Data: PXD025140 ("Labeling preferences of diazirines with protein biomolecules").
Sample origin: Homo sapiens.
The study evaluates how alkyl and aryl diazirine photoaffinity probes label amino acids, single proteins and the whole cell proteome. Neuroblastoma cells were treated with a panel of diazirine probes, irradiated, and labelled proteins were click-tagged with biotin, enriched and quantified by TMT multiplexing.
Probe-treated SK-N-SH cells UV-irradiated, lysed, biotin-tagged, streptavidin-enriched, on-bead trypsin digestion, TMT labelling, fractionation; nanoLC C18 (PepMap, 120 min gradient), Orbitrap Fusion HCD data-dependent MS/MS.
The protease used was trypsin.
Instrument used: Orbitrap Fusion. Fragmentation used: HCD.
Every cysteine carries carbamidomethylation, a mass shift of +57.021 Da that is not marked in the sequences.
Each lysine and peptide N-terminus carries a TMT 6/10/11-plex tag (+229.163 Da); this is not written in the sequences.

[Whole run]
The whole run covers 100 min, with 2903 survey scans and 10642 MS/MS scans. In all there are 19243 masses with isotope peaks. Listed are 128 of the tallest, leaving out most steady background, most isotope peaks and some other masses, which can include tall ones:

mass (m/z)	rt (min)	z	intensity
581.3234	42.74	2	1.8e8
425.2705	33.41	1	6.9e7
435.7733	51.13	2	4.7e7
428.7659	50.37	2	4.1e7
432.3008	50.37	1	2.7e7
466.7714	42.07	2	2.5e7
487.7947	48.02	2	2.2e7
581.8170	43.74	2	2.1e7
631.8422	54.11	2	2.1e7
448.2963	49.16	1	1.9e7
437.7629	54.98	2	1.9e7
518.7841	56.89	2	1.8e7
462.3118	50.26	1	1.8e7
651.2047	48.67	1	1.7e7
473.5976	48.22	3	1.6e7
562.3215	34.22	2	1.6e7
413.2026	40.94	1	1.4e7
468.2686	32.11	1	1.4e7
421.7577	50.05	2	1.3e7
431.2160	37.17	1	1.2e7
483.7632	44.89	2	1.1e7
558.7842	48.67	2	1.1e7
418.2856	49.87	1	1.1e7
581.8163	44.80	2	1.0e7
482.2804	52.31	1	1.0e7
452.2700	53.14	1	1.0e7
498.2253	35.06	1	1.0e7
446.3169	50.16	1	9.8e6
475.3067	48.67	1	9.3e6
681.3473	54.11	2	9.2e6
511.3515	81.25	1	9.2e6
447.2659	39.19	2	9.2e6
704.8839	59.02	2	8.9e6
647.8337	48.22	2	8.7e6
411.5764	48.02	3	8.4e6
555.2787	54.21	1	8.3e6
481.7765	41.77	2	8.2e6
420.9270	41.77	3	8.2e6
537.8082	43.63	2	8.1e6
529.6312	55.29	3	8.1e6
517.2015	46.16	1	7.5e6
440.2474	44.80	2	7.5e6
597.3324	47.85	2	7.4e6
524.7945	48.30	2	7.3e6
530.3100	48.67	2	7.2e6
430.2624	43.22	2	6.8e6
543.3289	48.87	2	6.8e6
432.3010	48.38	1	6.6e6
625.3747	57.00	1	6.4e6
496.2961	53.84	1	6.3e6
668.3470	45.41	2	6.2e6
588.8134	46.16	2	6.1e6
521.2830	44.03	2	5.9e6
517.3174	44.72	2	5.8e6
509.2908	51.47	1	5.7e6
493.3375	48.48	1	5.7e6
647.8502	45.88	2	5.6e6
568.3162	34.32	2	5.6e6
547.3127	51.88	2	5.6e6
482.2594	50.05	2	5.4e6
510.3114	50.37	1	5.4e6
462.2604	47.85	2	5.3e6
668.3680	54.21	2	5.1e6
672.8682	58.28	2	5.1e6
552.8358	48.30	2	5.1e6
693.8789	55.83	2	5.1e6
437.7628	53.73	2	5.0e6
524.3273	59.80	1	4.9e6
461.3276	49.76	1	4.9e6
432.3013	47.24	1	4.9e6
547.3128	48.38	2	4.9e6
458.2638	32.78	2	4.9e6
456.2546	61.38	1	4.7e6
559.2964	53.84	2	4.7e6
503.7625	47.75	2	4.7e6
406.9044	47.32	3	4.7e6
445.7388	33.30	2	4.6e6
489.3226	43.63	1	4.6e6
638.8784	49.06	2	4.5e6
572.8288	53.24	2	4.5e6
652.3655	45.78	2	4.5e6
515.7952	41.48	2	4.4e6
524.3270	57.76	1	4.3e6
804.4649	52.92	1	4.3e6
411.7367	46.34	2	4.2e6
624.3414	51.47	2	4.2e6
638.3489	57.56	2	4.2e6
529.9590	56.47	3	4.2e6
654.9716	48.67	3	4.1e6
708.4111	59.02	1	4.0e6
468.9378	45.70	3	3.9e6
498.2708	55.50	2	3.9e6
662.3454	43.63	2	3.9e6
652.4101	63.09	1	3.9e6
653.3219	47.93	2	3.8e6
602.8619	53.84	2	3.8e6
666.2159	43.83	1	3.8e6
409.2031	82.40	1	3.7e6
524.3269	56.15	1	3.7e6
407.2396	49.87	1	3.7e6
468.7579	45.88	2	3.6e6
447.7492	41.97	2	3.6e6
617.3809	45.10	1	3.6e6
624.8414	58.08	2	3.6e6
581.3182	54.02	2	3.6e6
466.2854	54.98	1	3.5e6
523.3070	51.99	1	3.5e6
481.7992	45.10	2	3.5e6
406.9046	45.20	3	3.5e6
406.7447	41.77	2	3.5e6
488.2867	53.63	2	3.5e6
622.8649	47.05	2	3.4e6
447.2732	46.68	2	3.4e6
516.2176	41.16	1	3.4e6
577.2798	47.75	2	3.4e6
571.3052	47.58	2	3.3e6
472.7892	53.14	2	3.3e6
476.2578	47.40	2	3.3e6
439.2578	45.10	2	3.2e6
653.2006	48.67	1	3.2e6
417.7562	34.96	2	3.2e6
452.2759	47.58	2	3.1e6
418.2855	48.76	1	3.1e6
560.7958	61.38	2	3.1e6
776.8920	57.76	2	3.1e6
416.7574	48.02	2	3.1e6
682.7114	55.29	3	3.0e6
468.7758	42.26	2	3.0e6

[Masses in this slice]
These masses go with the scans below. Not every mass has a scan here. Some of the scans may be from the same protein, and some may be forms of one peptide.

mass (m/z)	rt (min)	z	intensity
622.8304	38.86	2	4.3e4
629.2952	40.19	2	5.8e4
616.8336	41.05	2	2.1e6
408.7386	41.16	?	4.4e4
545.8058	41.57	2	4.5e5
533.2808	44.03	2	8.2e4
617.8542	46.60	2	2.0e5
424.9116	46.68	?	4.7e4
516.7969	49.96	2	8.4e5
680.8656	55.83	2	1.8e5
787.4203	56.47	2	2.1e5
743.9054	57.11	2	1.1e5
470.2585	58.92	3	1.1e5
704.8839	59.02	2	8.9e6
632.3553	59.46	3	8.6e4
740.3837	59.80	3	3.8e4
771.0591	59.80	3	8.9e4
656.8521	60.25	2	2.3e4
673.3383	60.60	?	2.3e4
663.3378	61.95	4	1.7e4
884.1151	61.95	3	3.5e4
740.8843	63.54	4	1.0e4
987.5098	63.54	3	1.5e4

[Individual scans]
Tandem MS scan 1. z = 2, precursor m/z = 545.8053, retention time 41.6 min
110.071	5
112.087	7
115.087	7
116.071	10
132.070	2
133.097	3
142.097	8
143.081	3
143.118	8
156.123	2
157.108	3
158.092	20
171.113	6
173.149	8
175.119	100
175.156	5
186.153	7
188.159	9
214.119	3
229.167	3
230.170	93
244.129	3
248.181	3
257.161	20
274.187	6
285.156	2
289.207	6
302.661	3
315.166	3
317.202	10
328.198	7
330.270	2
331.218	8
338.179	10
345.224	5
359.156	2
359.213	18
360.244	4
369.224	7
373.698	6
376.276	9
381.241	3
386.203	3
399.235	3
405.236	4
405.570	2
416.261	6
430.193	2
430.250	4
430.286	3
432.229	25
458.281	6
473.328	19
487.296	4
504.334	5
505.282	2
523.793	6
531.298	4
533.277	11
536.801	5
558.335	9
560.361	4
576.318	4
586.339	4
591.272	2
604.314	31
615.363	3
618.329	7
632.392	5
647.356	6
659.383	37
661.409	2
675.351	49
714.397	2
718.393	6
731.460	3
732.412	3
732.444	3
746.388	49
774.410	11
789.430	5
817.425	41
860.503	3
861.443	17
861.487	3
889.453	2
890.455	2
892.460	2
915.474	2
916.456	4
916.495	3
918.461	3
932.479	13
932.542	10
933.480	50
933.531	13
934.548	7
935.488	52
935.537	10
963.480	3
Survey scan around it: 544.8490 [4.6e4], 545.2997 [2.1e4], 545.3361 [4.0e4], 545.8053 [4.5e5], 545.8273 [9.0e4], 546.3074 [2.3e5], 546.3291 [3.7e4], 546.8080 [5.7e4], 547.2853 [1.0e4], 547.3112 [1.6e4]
Fragment assignments: imm. R-NH3 112.087; AA-CO internal 115.087; AA internal 143.081; AV-CO internal 143.118; y1-H2O 157.108; y1-NH3 158.092; AV internal 171.113; y1 175.119; AAA internal 214.119; intact tag 230.170; TAA internal 244.129; y2-NH3 257.161; y2 274.187; AAAA internal 285.156; a1 289.207; TAAA internal 315.166; b1 317.202; y3-NH3 328.198; y3 345.224; DTAA internal 359.156; y4-NH3 399.235; y4 416.261; b2 432.229; y5 487.296; a3 505.282; b3 533.277; precursor-H2O++ 536.801; y6 558.335; a4 576.318; b4 604.314; a5 647.356; y7 659.383; b5 675.351; a6 718.393; b6 746.388; y8 774.410; a7 789.430; b7 817.425; b8 916.495
Interpretation: SDTAAAAVR - confident
From: Ubiquitin-like modifier-activating enzyme 1 (UBA1, P22314)

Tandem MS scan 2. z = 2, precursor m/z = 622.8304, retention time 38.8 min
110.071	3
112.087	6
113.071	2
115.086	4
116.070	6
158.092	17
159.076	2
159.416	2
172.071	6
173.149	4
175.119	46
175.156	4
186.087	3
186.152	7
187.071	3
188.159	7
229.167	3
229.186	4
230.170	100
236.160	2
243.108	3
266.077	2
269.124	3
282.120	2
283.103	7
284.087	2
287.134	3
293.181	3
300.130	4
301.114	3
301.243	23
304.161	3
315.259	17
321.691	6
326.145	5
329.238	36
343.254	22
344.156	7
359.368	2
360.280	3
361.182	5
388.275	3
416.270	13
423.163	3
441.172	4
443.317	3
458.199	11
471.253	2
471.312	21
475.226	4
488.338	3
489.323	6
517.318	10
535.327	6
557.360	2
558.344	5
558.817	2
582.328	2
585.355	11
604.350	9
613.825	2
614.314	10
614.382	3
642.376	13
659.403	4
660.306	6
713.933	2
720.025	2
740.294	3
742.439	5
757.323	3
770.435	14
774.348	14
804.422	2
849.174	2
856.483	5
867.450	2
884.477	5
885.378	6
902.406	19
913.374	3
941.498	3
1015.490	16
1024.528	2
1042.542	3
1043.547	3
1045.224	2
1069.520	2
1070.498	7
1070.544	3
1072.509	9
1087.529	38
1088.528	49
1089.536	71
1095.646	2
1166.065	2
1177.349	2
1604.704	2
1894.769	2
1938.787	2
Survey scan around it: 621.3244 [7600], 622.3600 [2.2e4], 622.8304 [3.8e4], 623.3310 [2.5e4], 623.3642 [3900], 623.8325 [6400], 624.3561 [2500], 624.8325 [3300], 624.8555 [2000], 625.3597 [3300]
Fragment assignments: imm. R-NH3 112.087; y1-NH3 158.092; y1 175.119; intact tag 230.170; NGE-H2O internal 283.103; y2-NH3 287.134; QNG internal 300.130; NGE internal 301.114; y2 304.161; a1 315.259; b1 343.254; y3-NH3 344.156; y3 361.182; a2 443.317; y4-NH3 458.199; b2 471.312; y4 475.226; a3 557.360; b3 585.355; precursor-H2O++ 613.825; precursor-NH3++ 614.314; a4 614.382; b4 642.376; y6 660.306; a5 742.439; y7-NH3 757.323; b5 770.435; y7 774.348; a6 856.483; b6-NH3 867.450; b6 884.477; y8-NH3 885.378; y8 902.406; b7 941.498; a8 1042.542; a8 isotope 1043.547; b8 1070.544
Interpretation: LQNGQNGER - confident
From: Secretogranin-2 (SCG2, P13521)

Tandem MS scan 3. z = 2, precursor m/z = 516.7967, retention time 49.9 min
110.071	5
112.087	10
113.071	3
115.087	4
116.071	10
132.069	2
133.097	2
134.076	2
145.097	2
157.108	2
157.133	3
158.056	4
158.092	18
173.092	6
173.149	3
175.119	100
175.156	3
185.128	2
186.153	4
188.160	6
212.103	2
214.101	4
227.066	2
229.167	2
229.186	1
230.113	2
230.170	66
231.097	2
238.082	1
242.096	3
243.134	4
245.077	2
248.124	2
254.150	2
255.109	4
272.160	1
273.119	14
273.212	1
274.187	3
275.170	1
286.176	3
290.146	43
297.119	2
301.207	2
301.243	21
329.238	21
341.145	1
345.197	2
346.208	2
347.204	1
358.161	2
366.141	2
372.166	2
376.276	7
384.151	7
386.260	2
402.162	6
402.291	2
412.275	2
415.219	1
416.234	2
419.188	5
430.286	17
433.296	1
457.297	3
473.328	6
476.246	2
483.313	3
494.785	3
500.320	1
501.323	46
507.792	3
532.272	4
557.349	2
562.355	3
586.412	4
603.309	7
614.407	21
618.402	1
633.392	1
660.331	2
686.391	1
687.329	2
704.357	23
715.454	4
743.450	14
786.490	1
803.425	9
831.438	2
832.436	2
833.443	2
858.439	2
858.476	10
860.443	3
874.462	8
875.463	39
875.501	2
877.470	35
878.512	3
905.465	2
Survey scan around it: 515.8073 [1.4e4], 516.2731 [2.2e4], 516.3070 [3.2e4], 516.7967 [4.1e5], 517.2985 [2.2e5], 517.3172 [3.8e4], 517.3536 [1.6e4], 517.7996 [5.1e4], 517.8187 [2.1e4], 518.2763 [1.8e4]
Fragment assignments: imm. R-NH3 112.087; TA-CO internal 145.097; y1-H2O 157.108; AI-CO internal 157.133; y1-NH3 158.092; TA internal 173.092; y1 175.119; AI internal 185.128; ED-H2O internal 227.066; intact tag 230.170; IE internal 243.134; ED internal 245.077; y2-NH3 273.119; TAI internal 286.176; y2 290.146; a1 301.243; b1 329.238; IED internal 358.161; y3-NH3 402.162; a2 402.291; b2-H2O 412.275; TAIE internal 415.219; y3 419.188; b2 430.286; a3 473.328; b3-H2O 483.313; b3 501.323; precursor-H2O++ 507.792; y4 532.272; a4 586.412; y5 603.309; b4 614.407; y6-NH3 687.329; y6 704.357; a5 715.454; b5 743.450; b6 858.476
Interpretation: VTAIEDR - confident
From: Protein arginine N-methyltransferase 1 (PRMT1, Q99873)

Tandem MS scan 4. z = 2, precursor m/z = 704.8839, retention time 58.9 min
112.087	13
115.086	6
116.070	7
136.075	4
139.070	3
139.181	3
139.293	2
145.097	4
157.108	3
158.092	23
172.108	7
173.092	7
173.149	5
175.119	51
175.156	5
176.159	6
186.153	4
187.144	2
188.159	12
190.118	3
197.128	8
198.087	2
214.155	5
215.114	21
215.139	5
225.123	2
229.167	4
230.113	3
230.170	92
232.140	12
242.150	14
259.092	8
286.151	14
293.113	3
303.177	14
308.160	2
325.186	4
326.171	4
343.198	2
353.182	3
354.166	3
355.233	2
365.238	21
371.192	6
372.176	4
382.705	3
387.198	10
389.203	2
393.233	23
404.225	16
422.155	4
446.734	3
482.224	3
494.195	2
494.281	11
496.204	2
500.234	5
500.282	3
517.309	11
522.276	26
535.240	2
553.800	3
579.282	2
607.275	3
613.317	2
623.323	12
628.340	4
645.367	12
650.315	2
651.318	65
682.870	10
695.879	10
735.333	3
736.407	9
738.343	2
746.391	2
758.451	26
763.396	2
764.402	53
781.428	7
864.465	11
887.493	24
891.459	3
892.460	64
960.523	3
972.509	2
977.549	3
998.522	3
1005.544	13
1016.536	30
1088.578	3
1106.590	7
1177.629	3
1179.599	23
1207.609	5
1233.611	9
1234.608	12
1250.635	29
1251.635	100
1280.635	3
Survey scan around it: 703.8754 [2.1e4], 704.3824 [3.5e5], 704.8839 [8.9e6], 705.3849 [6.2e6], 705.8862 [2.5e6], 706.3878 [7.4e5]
Fragment assignments: imm. R-NH3 112.087; imm. Y 136.075; TA-CO internal 145.097; y1-H2O 157.108; y1-NH3 158.092; TA internal 173.092; y1 175.119; IT-CO internal 187.144; IT-H2O internal 197.128; LQ-CO internal 214.155; y2-NH3 215.114; IT internal 215.139; TAG internal 230.113; intact tag 230.170; y2 232.140; LQ internal 242.150; EE internal 259.092; y3-NH3 286.151; y3 303.177; QIT-H2O internal 325.186; QIT internal 343.198; ELQ-H2O internal 353.182; EEL-H2O internal 354.166; LQI internal 355.233; a1 365.238; ELQ internal 371.192; EEL internal 372.176; y4-NH3 387.198; b1 393.233; y4 404.225; a2 494.281; EELQ internal 500.234; y5-NH3 500.282; y5 517.309; b2 522.276; a3 623.323; y6-NH3 628.340; y6 645.367; b3 651.318; precursor-H2O++ 695.879; a4 736.407; b4-H2O 746.391; y7 758.451; b4 764.402; a5 864.465; y8 887.493; b5 892.460; a6 977.549; y9-H2O 998.522; b6 1005.544; y9 1016.536; b7-H2O 1088.578; b7 1106.590; b8 1177.629
Interpretation: YEELQITAGR - confident
From: Keratin, type II cytoskeletal 1 (KRT1, P04264) (or a close relative), a common contaminant

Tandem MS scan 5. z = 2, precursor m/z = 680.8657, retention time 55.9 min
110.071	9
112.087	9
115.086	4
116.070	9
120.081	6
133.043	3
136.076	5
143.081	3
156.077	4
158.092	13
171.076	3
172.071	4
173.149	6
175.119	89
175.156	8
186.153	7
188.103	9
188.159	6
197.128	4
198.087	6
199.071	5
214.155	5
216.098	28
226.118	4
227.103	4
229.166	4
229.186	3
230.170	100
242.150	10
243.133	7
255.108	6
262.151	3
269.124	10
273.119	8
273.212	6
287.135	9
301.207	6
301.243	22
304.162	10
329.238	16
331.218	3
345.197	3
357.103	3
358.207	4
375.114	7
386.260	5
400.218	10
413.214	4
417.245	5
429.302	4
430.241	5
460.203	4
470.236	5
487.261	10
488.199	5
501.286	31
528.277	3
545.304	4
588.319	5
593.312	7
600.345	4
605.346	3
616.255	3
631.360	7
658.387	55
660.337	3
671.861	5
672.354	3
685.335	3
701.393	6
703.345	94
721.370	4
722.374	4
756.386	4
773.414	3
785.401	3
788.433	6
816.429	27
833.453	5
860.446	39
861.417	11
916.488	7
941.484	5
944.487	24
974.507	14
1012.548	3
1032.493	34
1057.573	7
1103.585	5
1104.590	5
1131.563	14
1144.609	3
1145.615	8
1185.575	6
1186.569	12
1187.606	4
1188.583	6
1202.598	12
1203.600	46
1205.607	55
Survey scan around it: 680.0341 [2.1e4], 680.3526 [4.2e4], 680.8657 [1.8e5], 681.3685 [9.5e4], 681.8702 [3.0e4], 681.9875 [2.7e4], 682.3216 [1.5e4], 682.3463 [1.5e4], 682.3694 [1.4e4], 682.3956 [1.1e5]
Fragment assignments: imm. R-NH3 112.087; y1-NH3 158.092; y1 175.119; LQ-CO internal 214.155; intact tag 230.170; LQ internal 242.150; LE internal 243.133; y2-NH3 287.135; a1 301.243; y2 304.162; b1 329.238; GDSD internal 375.114; b2 386.260; y3-NH3 400.218; y3 417.245; b3 501.286; y4-NH3 528.277; y4 545.304; b4 588.319; y5 658.387; precursor-H2O++ 671.861; precursor-NH3++ 672.354; b5-H2O 685.335; b5 703.345; y6-NH3 756.386; y6 773.414; a6 788.433; b6 816.429; y7 860.446; a7 916.488; b7 944.487; y9 1032.493; b8 1057.573
Interpretation: VGDSDLQLER - confident
From: Tubulin beta-3 chain (TUBB3, Q13509)

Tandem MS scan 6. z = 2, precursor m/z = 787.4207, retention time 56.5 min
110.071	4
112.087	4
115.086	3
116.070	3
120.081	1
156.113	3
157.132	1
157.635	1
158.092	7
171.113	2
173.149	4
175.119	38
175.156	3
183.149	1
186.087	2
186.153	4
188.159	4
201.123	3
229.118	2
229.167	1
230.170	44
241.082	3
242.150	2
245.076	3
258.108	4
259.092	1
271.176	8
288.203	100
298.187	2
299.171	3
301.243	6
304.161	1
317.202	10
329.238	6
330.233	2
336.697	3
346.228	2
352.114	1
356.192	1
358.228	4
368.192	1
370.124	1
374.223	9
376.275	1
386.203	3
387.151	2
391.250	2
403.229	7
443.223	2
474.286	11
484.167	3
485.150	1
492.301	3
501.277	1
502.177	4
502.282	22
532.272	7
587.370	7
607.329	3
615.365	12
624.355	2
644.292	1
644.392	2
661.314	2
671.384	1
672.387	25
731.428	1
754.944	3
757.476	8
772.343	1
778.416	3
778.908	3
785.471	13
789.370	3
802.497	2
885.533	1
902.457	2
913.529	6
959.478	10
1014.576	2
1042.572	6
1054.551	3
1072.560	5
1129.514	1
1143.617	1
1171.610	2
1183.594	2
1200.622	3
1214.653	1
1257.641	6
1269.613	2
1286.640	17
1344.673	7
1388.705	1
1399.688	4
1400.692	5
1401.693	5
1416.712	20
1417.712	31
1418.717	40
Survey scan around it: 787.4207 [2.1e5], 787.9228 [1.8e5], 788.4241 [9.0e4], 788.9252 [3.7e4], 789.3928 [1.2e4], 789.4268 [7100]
Fragment assignments: imm. R-NH3 112.087; y1-NH3 158.092; LG internal 171.113; y1 175.119; GQ internal 186.087; DL-CO internal 201.123; DL internal 229.118; intact tag 230.170; EE-H2O internal 241.082; QL internal 242.150; ED internal 245.076; QE internal 258.108; EE internal 259.092; y2-NH3 271.176; y2 288.203; GQL internal 299.171; b1 317.202; a2 346.228; GQLG internal 356.192; b2 374.223; y3-NH3 386.203; QEE internal 387.151; y3 403.229; y7-NH3++ 443.223; a3 474.286; QEED internal 502.177; b3 502.282; y4 532.272; a4 587.370; b4 615.365; y5-NH3 644.292; a5 644.392; y5 661.314; b5 672.387; a6 757.476; y6-NH3 772.343; precursor-H2O++ 778.416; precursor-NH3++ 778.908; b6 785.471; y6 789.370; a7 885.533; y7 902.457; b7 913.529; y8 959.478; a8 1014.576; b8 1042.572; y9-H2O 1054.551; y9 1072.560; a9 1143.617; b9 1171.610; y10-NH3 1183.594; y10 1200.622; y11 1257.641; b10-NH3 1269.613; b10 1286.640
Interpretation: SGQLGIQEEDLR - confident
From: Secretogranin-2 (SCG2, P13521)

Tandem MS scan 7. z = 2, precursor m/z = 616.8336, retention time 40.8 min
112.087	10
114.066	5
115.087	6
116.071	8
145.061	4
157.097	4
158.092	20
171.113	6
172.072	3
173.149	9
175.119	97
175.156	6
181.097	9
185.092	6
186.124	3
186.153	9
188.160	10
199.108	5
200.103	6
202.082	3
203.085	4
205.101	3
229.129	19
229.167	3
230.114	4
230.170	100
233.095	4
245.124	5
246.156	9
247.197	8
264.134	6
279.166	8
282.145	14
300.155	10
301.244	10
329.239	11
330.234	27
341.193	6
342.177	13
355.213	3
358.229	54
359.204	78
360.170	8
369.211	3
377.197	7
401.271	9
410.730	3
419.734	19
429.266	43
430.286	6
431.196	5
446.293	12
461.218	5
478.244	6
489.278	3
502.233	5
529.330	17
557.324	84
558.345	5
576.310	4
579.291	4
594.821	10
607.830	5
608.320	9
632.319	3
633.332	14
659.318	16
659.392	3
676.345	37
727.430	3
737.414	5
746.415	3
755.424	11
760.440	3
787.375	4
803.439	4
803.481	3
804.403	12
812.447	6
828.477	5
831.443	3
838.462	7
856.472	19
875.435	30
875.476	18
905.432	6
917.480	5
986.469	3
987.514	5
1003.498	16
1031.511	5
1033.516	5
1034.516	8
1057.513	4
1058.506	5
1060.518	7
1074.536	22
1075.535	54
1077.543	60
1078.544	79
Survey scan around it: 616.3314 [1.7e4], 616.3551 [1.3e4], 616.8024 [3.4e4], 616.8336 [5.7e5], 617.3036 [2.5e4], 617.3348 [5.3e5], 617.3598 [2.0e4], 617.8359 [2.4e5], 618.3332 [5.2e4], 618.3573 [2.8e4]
Fragment assignments: imm. R-NH3 112.087; y1-NH3 158.092; PT-CO internal 171.113; y1 175.119; PT-H2O internal 181.097; PT internal 199.108; AQ internal 200.103; MA internal 203.085; TM-CO internal 205.101; y2-NH3 229.129; intact tag 230.170; TM internal 233.095; y2 246.156; PTT-H2O internal 282.145; PTT internal 300.155; a1 330.234; b1 358.229; y3-NH3 360.170; y3 377.197; a2 401.271; b2 429.266; PTTM internal 431.196; y4-NH3 461.218; y4 478.244; PTTMA internal 502.233; a3 529.330; b3 557.324; y5 579.291; precursor-H2O++ 607.830; precursor-NH3++ 608.320; y6-NH3 659.318; y6 676.345; a5 727.430; b5-H2O 737.414; b5 755.424; y7-NH3 787.375; y7 804.403; a6 828.477; b6-H2O 838.462; b6 856.472; y8 875.435; b7 987.514
Interpretation: QAQPTTMAR - confident
From: Kappa-casein (CSN3, P02668, Bos taurus), a common contaminant

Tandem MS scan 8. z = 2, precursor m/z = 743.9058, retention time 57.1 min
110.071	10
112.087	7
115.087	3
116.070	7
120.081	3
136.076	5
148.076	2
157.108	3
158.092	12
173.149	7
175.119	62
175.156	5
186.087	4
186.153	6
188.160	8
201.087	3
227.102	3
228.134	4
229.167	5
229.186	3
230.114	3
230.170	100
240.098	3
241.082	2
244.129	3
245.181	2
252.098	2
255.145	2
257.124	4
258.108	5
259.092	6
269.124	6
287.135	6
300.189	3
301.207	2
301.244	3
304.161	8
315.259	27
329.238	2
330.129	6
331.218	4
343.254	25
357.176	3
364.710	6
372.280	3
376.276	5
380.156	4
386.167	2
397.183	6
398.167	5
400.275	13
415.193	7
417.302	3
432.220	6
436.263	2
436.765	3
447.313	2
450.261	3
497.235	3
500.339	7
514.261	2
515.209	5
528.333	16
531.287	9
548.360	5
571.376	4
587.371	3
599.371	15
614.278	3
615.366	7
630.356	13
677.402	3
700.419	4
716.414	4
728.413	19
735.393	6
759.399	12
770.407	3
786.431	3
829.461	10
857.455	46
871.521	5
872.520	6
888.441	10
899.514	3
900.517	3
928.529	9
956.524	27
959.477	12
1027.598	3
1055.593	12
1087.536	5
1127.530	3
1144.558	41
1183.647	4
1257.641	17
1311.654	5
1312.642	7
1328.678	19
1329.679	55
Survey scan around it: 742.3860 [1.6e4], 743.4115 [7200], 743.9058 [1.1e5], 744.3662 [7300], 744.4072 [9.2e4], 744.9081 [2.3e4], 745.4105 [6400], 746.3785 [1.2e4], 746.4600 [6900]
Fragment assignments: imm. R-NH3 112.087; y1-H2O 157.108; y1-NH3 158.092; y1 175.119; GQ internal 186.087; AE internal 201.087; VQ internal 228.134; QE-CO internal 230.114; intact tag 230.170; QE-H2O internal 240.098; EE-H2O internal 241.082; GQA internal 257.124; QE internal 258.108; EE internal 259.092; y2-NH3 287.135; y2 304.161; a1 315.259; AEE internal 330.129; b1 343.254; VQE internal 357.176; a2 372.280; GQAE internal 386.167; b2 400.275; y3-NH3 415.193; y3 432.220; a3 500.339; y4-NH3 514.261; b3 528.333; y4 531.287; a4 571.376; b4 599.371; y5 630.356; a5 700.419; b5 728.413; precursor-NH3++ 735.393; y6 759.399; a6 829.461; b6 857.455; y7 888.441; a7 928.529; b7 956.524; y8 959.477; a8 1027.598; b8 1055.593; y9 1087.536; y10-NH3 1127.530; y10 1144.558; b9 1183.647
Interpretation: LGQAEEVVQER - confident
From: T-complex protein 1 subunit alpha (TCP1, P17987)

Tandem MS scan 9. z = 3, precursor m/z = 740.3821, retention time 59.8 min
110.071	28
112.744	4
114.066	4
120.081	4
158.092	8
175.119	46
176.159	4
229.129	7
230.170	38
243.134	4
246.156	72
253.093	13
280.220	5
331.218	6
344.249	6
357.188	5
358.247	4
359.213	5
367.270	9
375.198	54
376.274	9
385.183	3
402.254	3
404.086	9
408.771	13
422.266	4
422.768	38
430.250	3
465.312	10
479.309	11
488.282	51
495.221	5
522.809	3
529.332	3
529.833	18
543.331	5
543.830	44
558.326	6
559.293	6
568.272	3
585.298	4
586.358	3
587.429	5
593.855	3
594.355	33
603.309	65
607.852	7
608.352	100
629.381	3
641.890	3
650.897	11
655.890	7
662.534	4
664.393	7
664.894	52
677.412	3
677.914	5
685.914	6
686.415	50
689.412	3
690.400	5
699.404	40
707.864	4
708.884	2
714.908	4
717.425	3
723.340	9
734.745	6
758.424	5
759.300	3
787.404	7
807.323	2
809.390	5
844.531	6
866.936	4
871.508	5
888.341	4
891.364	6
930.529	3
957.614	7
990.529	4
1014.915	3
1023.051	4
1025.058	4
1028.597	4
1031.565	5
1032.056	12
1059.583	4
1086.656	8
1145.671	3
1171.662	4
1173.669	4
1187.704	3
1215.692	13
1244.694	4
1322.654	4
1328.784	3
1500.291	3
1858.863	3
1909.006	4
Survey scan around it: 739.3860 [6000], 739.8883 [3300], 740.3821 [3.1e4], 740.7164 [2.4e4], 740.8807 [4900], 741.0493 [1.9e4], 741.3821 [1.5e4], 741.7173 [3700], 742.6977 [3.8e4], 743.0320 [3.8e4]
Fragment assignments: y1-NH3 158.092; y1 175.119; intact tag 230.170; y2 331.218; y5-H2O 585.298; y5 603.309; y16 1858.863
Interpretation: QLEEAEEEAQRANASRR selected as M+3 - possible
From: Myosin-9 (MYH9, P35579), if the peptide is right

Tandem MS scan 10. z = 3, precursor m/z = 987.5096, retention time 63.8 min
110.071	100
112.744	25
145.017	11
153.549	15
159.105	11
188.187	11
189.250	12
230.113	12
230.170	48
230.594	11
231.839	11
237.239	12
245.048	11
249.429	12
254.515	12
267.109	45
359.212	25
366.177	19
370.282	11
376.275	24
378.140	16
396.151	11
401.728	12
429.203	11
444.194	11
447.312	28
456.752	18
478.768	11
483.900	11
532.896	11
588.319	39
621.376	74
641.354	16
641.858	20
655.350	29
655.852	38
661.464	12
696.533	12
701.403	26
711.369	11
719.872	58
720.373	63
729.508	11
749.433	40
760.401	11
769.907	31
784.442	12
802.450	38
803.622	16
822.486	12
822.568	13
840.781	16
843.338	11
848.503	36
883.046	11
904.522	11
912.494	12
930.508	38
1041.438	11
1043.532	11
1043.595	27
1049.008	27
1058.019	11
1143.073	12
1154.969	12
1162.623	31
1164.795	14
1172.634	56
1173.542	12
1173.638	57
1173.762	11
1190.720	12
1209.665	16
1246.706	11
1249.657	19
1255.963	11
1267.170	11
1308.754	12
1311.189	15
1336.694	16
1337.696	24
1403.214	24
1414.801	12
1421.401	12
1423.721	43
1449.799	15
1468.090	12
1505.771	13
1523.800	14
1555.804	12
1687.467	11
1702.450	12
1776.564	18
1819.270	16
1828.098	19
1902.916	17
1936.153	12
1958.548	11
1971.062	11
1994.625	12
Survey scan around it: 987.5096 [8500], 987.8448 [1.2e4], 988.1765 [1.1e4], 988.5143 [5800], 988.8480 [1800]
Fragment assignments: imm. H 110.071; intact tag 230.170; b1 359.212; HEV internal 366.177; y1 376.275; EHE-H2O internal 378.140; EHE internal 396.151; y2 447.312; b3 588.319; y4 621.376; b9++ 655.350; b9++ isotope 655.852; b4 701.403; b10++ 719.872; b10++ isotope 720.373; y5 749.433; b11-H2O++ 760.401; b5-H2O 784.442; b5 802.450; y6 848.503; b6-H2O 912.494; b6 930.508; b7 1043.595; y9 1162.623; b8 1172.634; b8 isotope 1173.638; y10 1249.657; y11 1336.694; y11 isotope 1337.696; y12 1423.721; y13-NH3 1505.771
Interpretation: ETQITQIEHEVSSSGQEVQSSAK - confident
From: Keratin, type I cytoskeletal 9 (KRT9, P35527) (or a close relative), a common contaminant

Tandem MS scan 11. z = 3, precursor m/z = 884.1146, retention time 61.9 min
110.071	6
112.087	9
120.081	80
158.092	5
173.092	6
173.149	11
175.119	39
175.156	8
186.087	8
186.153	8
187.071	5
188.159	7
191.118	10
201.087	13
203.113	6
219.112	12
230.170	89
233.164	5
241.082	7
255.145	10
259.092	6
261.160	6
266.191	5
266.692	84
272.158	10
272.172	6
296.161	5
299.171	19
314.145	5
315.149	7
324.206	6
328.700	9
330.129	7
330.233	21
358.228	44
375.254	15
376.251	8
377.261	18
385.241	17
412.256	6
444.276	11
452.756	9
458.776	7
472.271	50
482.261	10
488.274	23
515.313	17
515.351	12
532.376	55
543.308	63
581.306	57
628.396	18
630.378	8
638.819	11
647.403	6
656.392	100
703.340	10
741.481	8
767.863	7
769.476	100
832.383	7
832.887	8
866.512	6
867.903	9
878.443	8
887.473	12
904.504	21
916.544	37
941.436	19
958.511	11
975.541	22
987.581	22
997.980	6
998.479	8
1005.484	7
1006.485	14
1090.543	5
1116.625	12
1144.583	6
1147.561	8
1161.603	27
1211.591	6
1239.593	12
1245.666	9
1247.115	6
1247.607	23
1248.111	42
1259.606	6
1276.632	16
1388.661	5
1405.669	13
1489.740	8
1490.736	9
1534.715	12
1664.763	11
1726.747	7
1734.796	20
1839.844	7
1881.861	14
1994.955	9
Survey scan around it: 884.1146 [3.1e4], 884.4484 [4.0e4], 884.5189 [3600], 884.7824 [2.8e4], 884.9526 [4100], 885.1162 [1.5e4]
Fragment assignments: imm. R-NH3 112.087; imm. F 120.081; y1-NH3 158.092; AE-CO internal 173.092; y1 175.119; NA internal 186.087; GE internal 187.071; FA-CO internal 191.118; AE internal 201.087; FA internal 219.112; intact tag 230.170; LF-CO internal 233.164; EE-H2O internal 241.082; EE internal 259.092; LF internal 261.160; y2++ 266.692; NAL internal 299.171; y3++ 324.206; AEE internal 330.129; a1 330.233; b1 358.228; NALL internal 412.256; a2 444.276; y6++ 452.756; b2 472.271; y7++ 488.274; a3 515.313; y2-NH3 515.351; y2 532.376; b3 543.308; y9++ 581.306; a4 628.396; y3-NH3 630.378; y10++ 638.819; y3 647.403; b4 656.392; y11++ 703.340; a5 741.481; y12++ 767.863; b5 769.476; y13++ 832.383; y13++ isotope 832.887; y14++ 867.903; precursor-NH3+++ 878.443; y6-NH3 887.473; y6 904.504; b6 916.544; y15++ 941.436; y7-NH3 958.511; y7 975.541; b7 987.581; y16++ 997.980; y16++ isotope 998.479; b8 1116.625; y9-NH3 1144.583; y9 1161.603; b9 1245.666; y10-NH3 1259.606; y10 1276.632; y11 1405.669; b11 1489.740; b11 isotope 1490.736; y12 1534.715; y14 1734.796; y15 1881.861; y16 1994.955
Interpretation: QNALLFAEEEDGEAGAEDKR - confident
From: Neurosecretory protein VGF (VGF, O15240)

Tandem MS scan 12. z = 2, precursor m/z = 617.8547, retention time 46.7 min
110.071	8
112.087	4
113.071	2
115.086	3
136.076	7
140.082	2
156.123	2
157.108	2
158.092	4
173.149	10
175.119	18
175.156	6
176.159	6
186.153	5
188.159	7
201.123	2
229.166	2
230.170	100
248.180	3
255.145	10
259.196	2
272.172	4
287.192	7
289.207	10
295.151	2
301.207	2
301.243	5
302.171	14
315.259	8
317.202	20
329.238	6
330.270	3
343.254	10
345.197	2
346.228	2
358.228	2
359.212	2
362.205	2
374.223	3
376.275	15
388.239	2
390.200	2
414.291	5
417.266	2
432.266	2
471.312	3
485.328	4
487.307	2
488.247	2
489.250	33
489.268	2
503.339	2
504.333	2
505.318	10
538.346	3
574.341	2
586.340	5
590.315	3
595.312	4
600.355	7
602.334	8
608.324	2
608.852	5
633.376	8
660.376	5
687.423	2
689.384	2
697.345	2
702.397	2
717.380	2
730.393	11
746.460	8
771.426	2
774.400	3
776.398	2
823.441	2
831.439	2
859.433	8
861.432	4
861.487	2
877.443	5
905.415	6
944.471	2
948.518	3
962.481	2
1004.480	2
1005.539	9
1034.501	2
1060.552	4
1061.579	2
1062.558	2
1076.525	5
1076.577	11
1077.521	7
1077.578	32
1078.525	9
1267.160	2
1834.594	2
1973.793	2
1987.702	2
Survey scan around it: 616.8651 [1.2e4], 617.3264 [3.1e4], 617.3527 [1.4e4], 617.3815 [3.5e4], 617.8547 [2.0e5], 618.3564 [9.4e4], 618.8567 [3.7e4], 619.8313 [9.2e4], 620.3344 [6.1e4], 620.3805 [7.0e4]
Fragment assignments: intact tag 230.170; a1 259.196; b1 287.192; a2 346.228; b2 374.223; y1 376.275; y2-H2O 487.307; b3 489.250; y2 505.318; a4 574.341; b4 602.334; precursor-H2O++ 608.852; y3 633.376; a5 702.397; b5 730.393; y4 746.460; a6 831.439; b6 859.433; y5 861.487; y6 948.518
Interpretation: GSDLQEK - confident
From: Ubiquitin-like modifier-activating enzyme 1 (UBA1, P22314)

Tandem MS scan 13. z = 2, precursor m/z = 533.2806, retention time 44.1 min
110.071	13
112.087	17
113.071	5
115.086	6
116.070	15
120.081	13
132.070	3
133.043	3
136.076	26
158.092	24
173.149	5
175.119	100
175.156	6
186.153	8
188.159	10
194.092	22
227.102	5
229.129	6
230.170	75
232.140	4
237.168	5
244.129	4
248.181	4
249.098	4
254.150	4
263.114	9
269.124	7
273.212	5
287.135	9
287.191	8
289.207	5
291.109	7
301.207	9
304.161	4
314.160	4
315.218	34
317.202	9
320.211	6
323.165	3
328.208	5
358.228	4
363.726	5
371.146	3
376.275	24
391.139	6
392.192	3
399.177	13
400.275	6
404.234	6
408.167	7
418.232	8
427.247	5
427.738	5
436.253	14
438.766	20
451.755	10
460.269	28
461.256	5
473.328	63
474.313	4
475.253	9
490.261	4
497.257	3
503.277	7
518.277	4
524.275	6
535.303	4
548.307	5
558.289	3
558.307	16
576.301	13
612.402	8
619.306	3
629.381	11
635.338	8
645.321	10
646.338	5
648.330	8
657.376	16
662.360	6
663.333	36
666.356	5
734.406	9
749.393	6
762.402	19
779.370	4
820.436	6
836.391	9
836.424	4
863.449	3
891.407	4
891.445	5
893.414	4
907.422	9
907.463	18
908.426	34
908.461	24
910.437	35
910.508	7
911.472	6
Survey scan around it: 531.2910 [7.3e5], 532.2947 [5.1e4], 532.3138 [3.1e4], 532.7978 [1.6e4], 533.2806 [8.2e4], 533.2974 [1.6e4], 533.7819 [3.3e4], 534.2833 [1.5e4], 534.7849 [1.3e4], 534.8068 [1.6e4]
Fragment assignments: imm. R-NH3 112.087; y1-NH3 158.092; y1 175.119; intact tag 230.170; y2-NH3 287.135; b1 287.191; y2 304.161; b2 418.232; b3 475.253; y4 490.261; precursor-H2O++ 524.275; a4 548.307; b4-H2O 558.289; b4 576.301; a5 635.338; b5-H2O 645.321; y6 648.330; b5 663.333; a6 734.406; b6 762.402; y7 779.370; a7 863.449; b7 891.445
Interpretation: GMGTSVER - confident
From: Pyruvate dehydrogenase E1 component subunit alpha, somatic form, mitochondrial (PDHA1, P08559)

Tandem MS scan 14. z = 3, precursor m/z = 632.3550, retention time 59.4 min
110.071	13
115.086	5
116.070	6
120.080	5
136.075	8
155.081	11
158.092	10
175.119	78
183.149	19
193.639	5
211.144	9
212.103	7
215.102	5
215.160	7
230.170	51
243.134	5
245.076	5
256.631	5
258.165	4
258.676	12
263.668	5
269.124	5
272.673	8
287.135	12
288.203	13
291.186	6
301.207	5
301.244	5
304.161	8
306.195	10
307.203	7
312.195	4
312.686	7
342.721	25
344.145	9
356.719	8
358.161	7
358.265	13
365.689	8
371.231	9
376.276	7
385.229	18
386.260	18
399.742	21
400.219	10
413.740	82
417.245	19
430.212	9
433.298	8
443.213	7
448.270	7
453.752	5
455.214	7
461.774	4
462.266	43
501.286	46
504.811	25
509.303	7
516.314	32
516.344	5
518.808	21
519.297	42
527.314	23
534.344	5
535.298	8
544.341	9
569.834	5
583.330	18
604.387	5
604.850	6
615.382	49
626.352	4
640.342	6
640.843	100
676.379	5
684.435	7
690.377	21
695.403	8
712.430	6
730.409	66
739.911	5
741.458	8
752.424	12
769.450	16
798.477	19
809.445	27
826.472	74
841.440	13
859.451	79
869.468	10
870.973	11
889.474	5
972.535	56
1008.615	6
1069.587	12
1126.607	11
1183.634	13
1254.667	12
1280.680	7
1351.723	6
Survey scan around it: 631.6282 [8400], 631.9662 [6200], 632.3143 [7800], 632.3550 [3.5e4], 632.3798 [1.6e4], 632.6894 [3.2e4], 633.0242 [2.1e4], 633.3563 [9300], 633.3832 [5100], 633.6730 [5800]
Fragment assignments: GP internal 155.081; y1-NH3 158.092; y1 175.119; PL-CO internal 183.149; b1++ 193.639; PL internal 211.144; GGP internal 212.103; DV internal 215.102; intact tag 230.170; LE internal 243.134; ED internal 245.076; b3-H2O++ 263.668; b3++ 272.673; y2-NH3 287.135; y2 304.161; b4-H2O++ 312.195; b4-NH3++ 312.686; EDV internal 344.145; b5++ 356.719; LED internal 358.161; b6++ 385.229; y3-NH3 400.219; b7++ 413.740; y3 417.245; EDVV internal 443.213; b8-NH3++ 453.752; PLED internal 455.214; b8++ 462.266; y4 516.314; a3 516.344; b9++ 518.808; b3-NH3 527.314; y9++ 535.298; b3 544.341; b10++ 583.330; y5 615.382; precursor-H2O+++ 626.352; b11++ 640.843; a5 684.435; b12++ 690.377; b5-NH3 695.403; b5 712.430; y6 730.409; b13++ 739.911; a6 741.458; b6-NH3 752.424; b6 769.450; a7 798.477; b7-NH3 809.445; b7 826.472; y7-H2O 841.440; y7 859.451; y8 972.535; y9 1069.587; y10 1126.607; y11 1183.634; y12 1254.667; b11 1280.680; y13 1351.723
Interpretation: RASPAGGPLEDVVIER - confident
From: Peptidyl-prolyl cis-trans isomerase FKBP10 (FKBP10, Q96AY3)

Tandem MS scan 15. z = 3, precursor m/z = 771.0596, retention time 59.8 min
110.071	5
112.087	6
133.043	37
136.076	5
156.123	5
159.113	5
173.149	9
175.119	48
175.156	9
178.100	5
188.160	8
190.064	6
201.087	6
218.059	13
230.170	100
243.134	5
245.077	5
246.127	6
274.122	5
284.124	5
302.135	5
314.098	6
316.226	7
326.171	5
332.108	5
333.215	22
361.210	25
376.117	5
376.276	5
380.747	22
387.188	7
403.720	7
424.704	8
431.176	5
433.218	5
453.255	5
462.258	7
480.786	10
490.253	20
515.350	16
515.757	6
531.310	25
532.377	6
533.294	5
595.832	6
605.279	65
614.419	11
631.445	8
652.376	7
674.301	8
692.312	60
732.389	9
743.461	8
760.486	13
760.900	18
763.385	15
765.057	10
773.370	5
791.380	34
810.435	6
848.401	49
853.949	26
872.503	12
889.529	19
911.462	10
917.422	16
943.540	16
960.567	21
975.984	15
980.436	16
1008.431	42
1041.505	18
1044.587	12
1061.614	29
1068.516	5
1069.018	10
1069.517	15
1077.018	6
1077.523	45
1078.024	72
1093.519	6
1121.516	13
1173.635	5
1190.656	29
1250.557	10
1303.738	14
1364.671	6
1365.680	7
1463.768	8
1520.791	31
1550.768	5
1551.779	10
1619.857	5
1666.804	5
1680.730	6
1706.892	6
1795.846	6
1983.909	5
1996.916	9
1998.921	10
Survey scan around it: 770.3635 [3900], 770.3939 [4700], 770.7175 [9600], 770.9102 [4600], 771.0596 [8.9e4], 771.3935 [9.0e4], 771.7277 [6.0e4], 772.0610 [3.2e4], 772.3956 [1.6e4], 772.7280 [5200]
Fragment assignments: imm. R-NH3 112.087; imm. C(cam) 133.043; y1 175.119; GC-CO internal 190.064; AE internal 201.087; GC internal 218.059; intact tag 230.170; LE internal 243.134; ED internal 245.077; CL-CO internal 246.127; CL internal 274.122; DSV-H2O internal 284.124; DSV internal 302.135; EDS-H2O internal 314.098; y3++ 316.226; EDS internal 332.108; a1 333.215; b1 361.210; y4++ 380.747; EDSV internal 431.176; a2 462.258; y6++ 480.786; b2 490.253; y2-NH3 515.350; y7++ 531.310; y2 532.377; y8++ 595.832; b3 605.279; y3-NH3 614.419; y3 631.445; y9++ 652.376; b4-H2O 674.301; b4 692.312; y10++ 732.389; y4-NH3 743.461; y4 760.486; y11++ 760.900; a5 763.385; precursor-H2O+++ 765.057; b5-H2O 773.370; b5 791.380; y12++ 810.435; b6 848.401; y13++ 853.949; y5-NH3 872.503; y5 889.529; y14++ 911.462; y6-NH3 943.540; y6 960.567; y15++ 975.984; a7 980.436; b7 1008.431; y7-NH3 1044.587; y7 1061.614; a8 1093.519; b8 1121.516; y8-NH3 1173.635; y8 1190.656; b9 1250.557; y9 1303.738; y10 1463.768; y11 1520.791; y12 1619.857; b13 1680.730; y13 1706.892
Interpretation: MEDSVGCLETAEEVKR - confident
From: Myosin-9 (MYH9, P35579)

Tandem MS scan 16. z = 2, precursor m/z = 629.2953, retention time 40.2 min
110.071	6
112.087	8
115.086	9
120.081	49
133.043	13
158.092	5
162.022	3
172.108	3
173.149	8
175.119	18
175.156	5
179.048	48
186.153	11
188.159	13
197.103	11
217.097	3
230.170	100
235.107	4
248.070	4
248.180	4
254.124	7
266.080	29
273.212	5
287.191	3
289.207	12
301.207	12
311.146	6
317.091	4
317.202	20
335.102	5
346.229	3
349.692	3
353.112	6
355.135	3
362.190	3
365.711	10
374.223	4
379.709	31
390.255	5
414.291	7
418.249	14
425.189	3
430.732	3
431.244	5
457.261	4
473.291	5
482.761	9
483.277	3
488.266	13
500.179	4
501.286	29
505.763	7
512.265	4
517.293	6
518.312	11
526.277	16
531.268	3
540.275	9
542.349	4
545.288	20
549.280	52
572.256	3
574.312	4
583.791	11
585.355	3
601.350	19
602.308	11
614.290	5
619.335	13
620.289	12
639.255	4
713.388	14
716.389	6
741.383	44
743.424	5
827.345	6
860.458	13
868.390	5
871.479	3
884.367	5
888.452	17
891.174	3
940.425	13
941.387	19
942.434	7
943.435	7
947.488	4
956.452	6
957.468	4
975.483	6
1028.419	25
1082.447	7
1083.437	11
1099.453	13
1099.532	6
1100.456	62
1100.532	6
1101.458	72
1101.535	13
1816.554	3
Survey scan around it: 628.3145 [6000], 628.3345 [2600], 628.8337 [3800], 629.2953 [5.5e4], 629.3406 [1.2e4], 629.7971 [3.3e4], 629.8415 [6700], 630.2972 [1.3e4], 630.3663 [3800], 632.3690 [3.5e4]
Fragment assignments: imm. R-NH3 112.087; imm. F 120.081; imm. C(cam) 133.043; y1 179.048; intact tag 230.170; y2-H2O 248.070; y2 266.080; a1 289.207; b1 317.202; y3-H2O 335.102; a2 346.229; y3 353.112; b2 374.223; b7++ 379.709; b3 431.244; b4 488.266; y4 500.179; a5 517.293; b10-H2O++ 531.268; b10++ 540.275; b5 545.288; a6 574.312; b6 602.308; precursor-H2O++ 620.289; y5-NH3 639.255; b7-NH3 741.383; y8 827.345; y9 884.367; b8-NH3 888.452; y10 941.387; b9-NH3 975.483
Interpretation: SGGGGGRFSSC - confident
From: Keratin, type II cytoskeletal 1 (KRT1, P04264) (or a close relative), a common contaminant

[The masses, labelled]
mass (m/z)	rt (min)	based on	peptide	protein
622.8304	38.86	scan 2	LQNGQNGER	SCG2
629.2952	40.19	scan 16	SGGGGGRFSSC	KRT1 (or a close relative), a contaminant
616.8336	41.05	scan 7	QAQPTTMAR	CSN3 of Bos taurus, a contaminant
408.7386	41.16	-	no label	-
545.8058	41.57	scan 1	SDTAAAAVR	UBA1
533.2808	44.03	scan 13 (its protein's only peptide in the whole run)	GMGTSVER	PDHA1 (rests on one peptide)
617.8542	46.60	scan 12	GSDLQEK	UBA1
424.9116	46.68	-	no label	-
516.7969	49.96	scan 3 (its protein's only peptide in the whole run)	VTAIEDR	PRMT1 (rests on one peptide)
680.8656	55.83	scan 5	VGDSDLQLER	TUBB3
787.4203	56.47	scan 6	SGQLGIQEEDLR	SCG2
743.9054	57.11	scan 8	LGQAEEVVQER	TCP1
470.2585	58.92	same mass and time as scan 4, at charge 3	YEELQITAGR	KRT1 (or a close relative), a contaminant
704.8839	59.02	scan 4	YEELQITAGR	KRT1 (or a close relative), a contaminant
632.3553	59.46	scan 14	RASPAGGPLEDVVIER	FKBP10
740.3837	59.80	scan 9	QLEEAEEEAQRANASRR selected as M+3 (uncertain)	MYH9, if the peptide is right
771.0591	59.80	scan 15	MEDSVGCLETAEEVKR	MYH9
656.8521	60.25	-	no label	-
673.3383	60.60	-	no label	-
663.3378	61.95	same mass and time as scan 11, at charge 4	QNALLFAEEEDGEAGAEDKR	VGF
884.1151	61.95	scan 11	QNALLFAEEEDGEAGAEDKR	VGF
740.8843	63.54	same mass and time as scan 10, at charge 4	ETQITQIEHEVSSSGQEVQSSAK	KRT9 (or a close relative), a contaminant
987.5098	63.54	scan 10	ETQITQIEHEVSSSGQEVQSSAK	KRT9 (or a close relative), a contaminant

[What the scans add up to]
- Scans 1 and 12: 2 peptides of Ubiquitin-like modifier-activating enzyme 1 (UBA1, P22314). These scans cover residues 459-465 and 529-537 of its 1058 residues.
- Scans 2 and 6: 2 peptides of Secretogranin-2 (SCG2, P13521). These scans cover residues 285-296 and 326-334 of its 617 residues.
- Scans 4 and 16: 2 peptides of Keratin, type II cytoskeletal 1 (KRT1, P04264), a common contaminant. These scans cover residues 39-49 and 377-386 of its 644 residues. 1 of the peptides could also come from a close relative.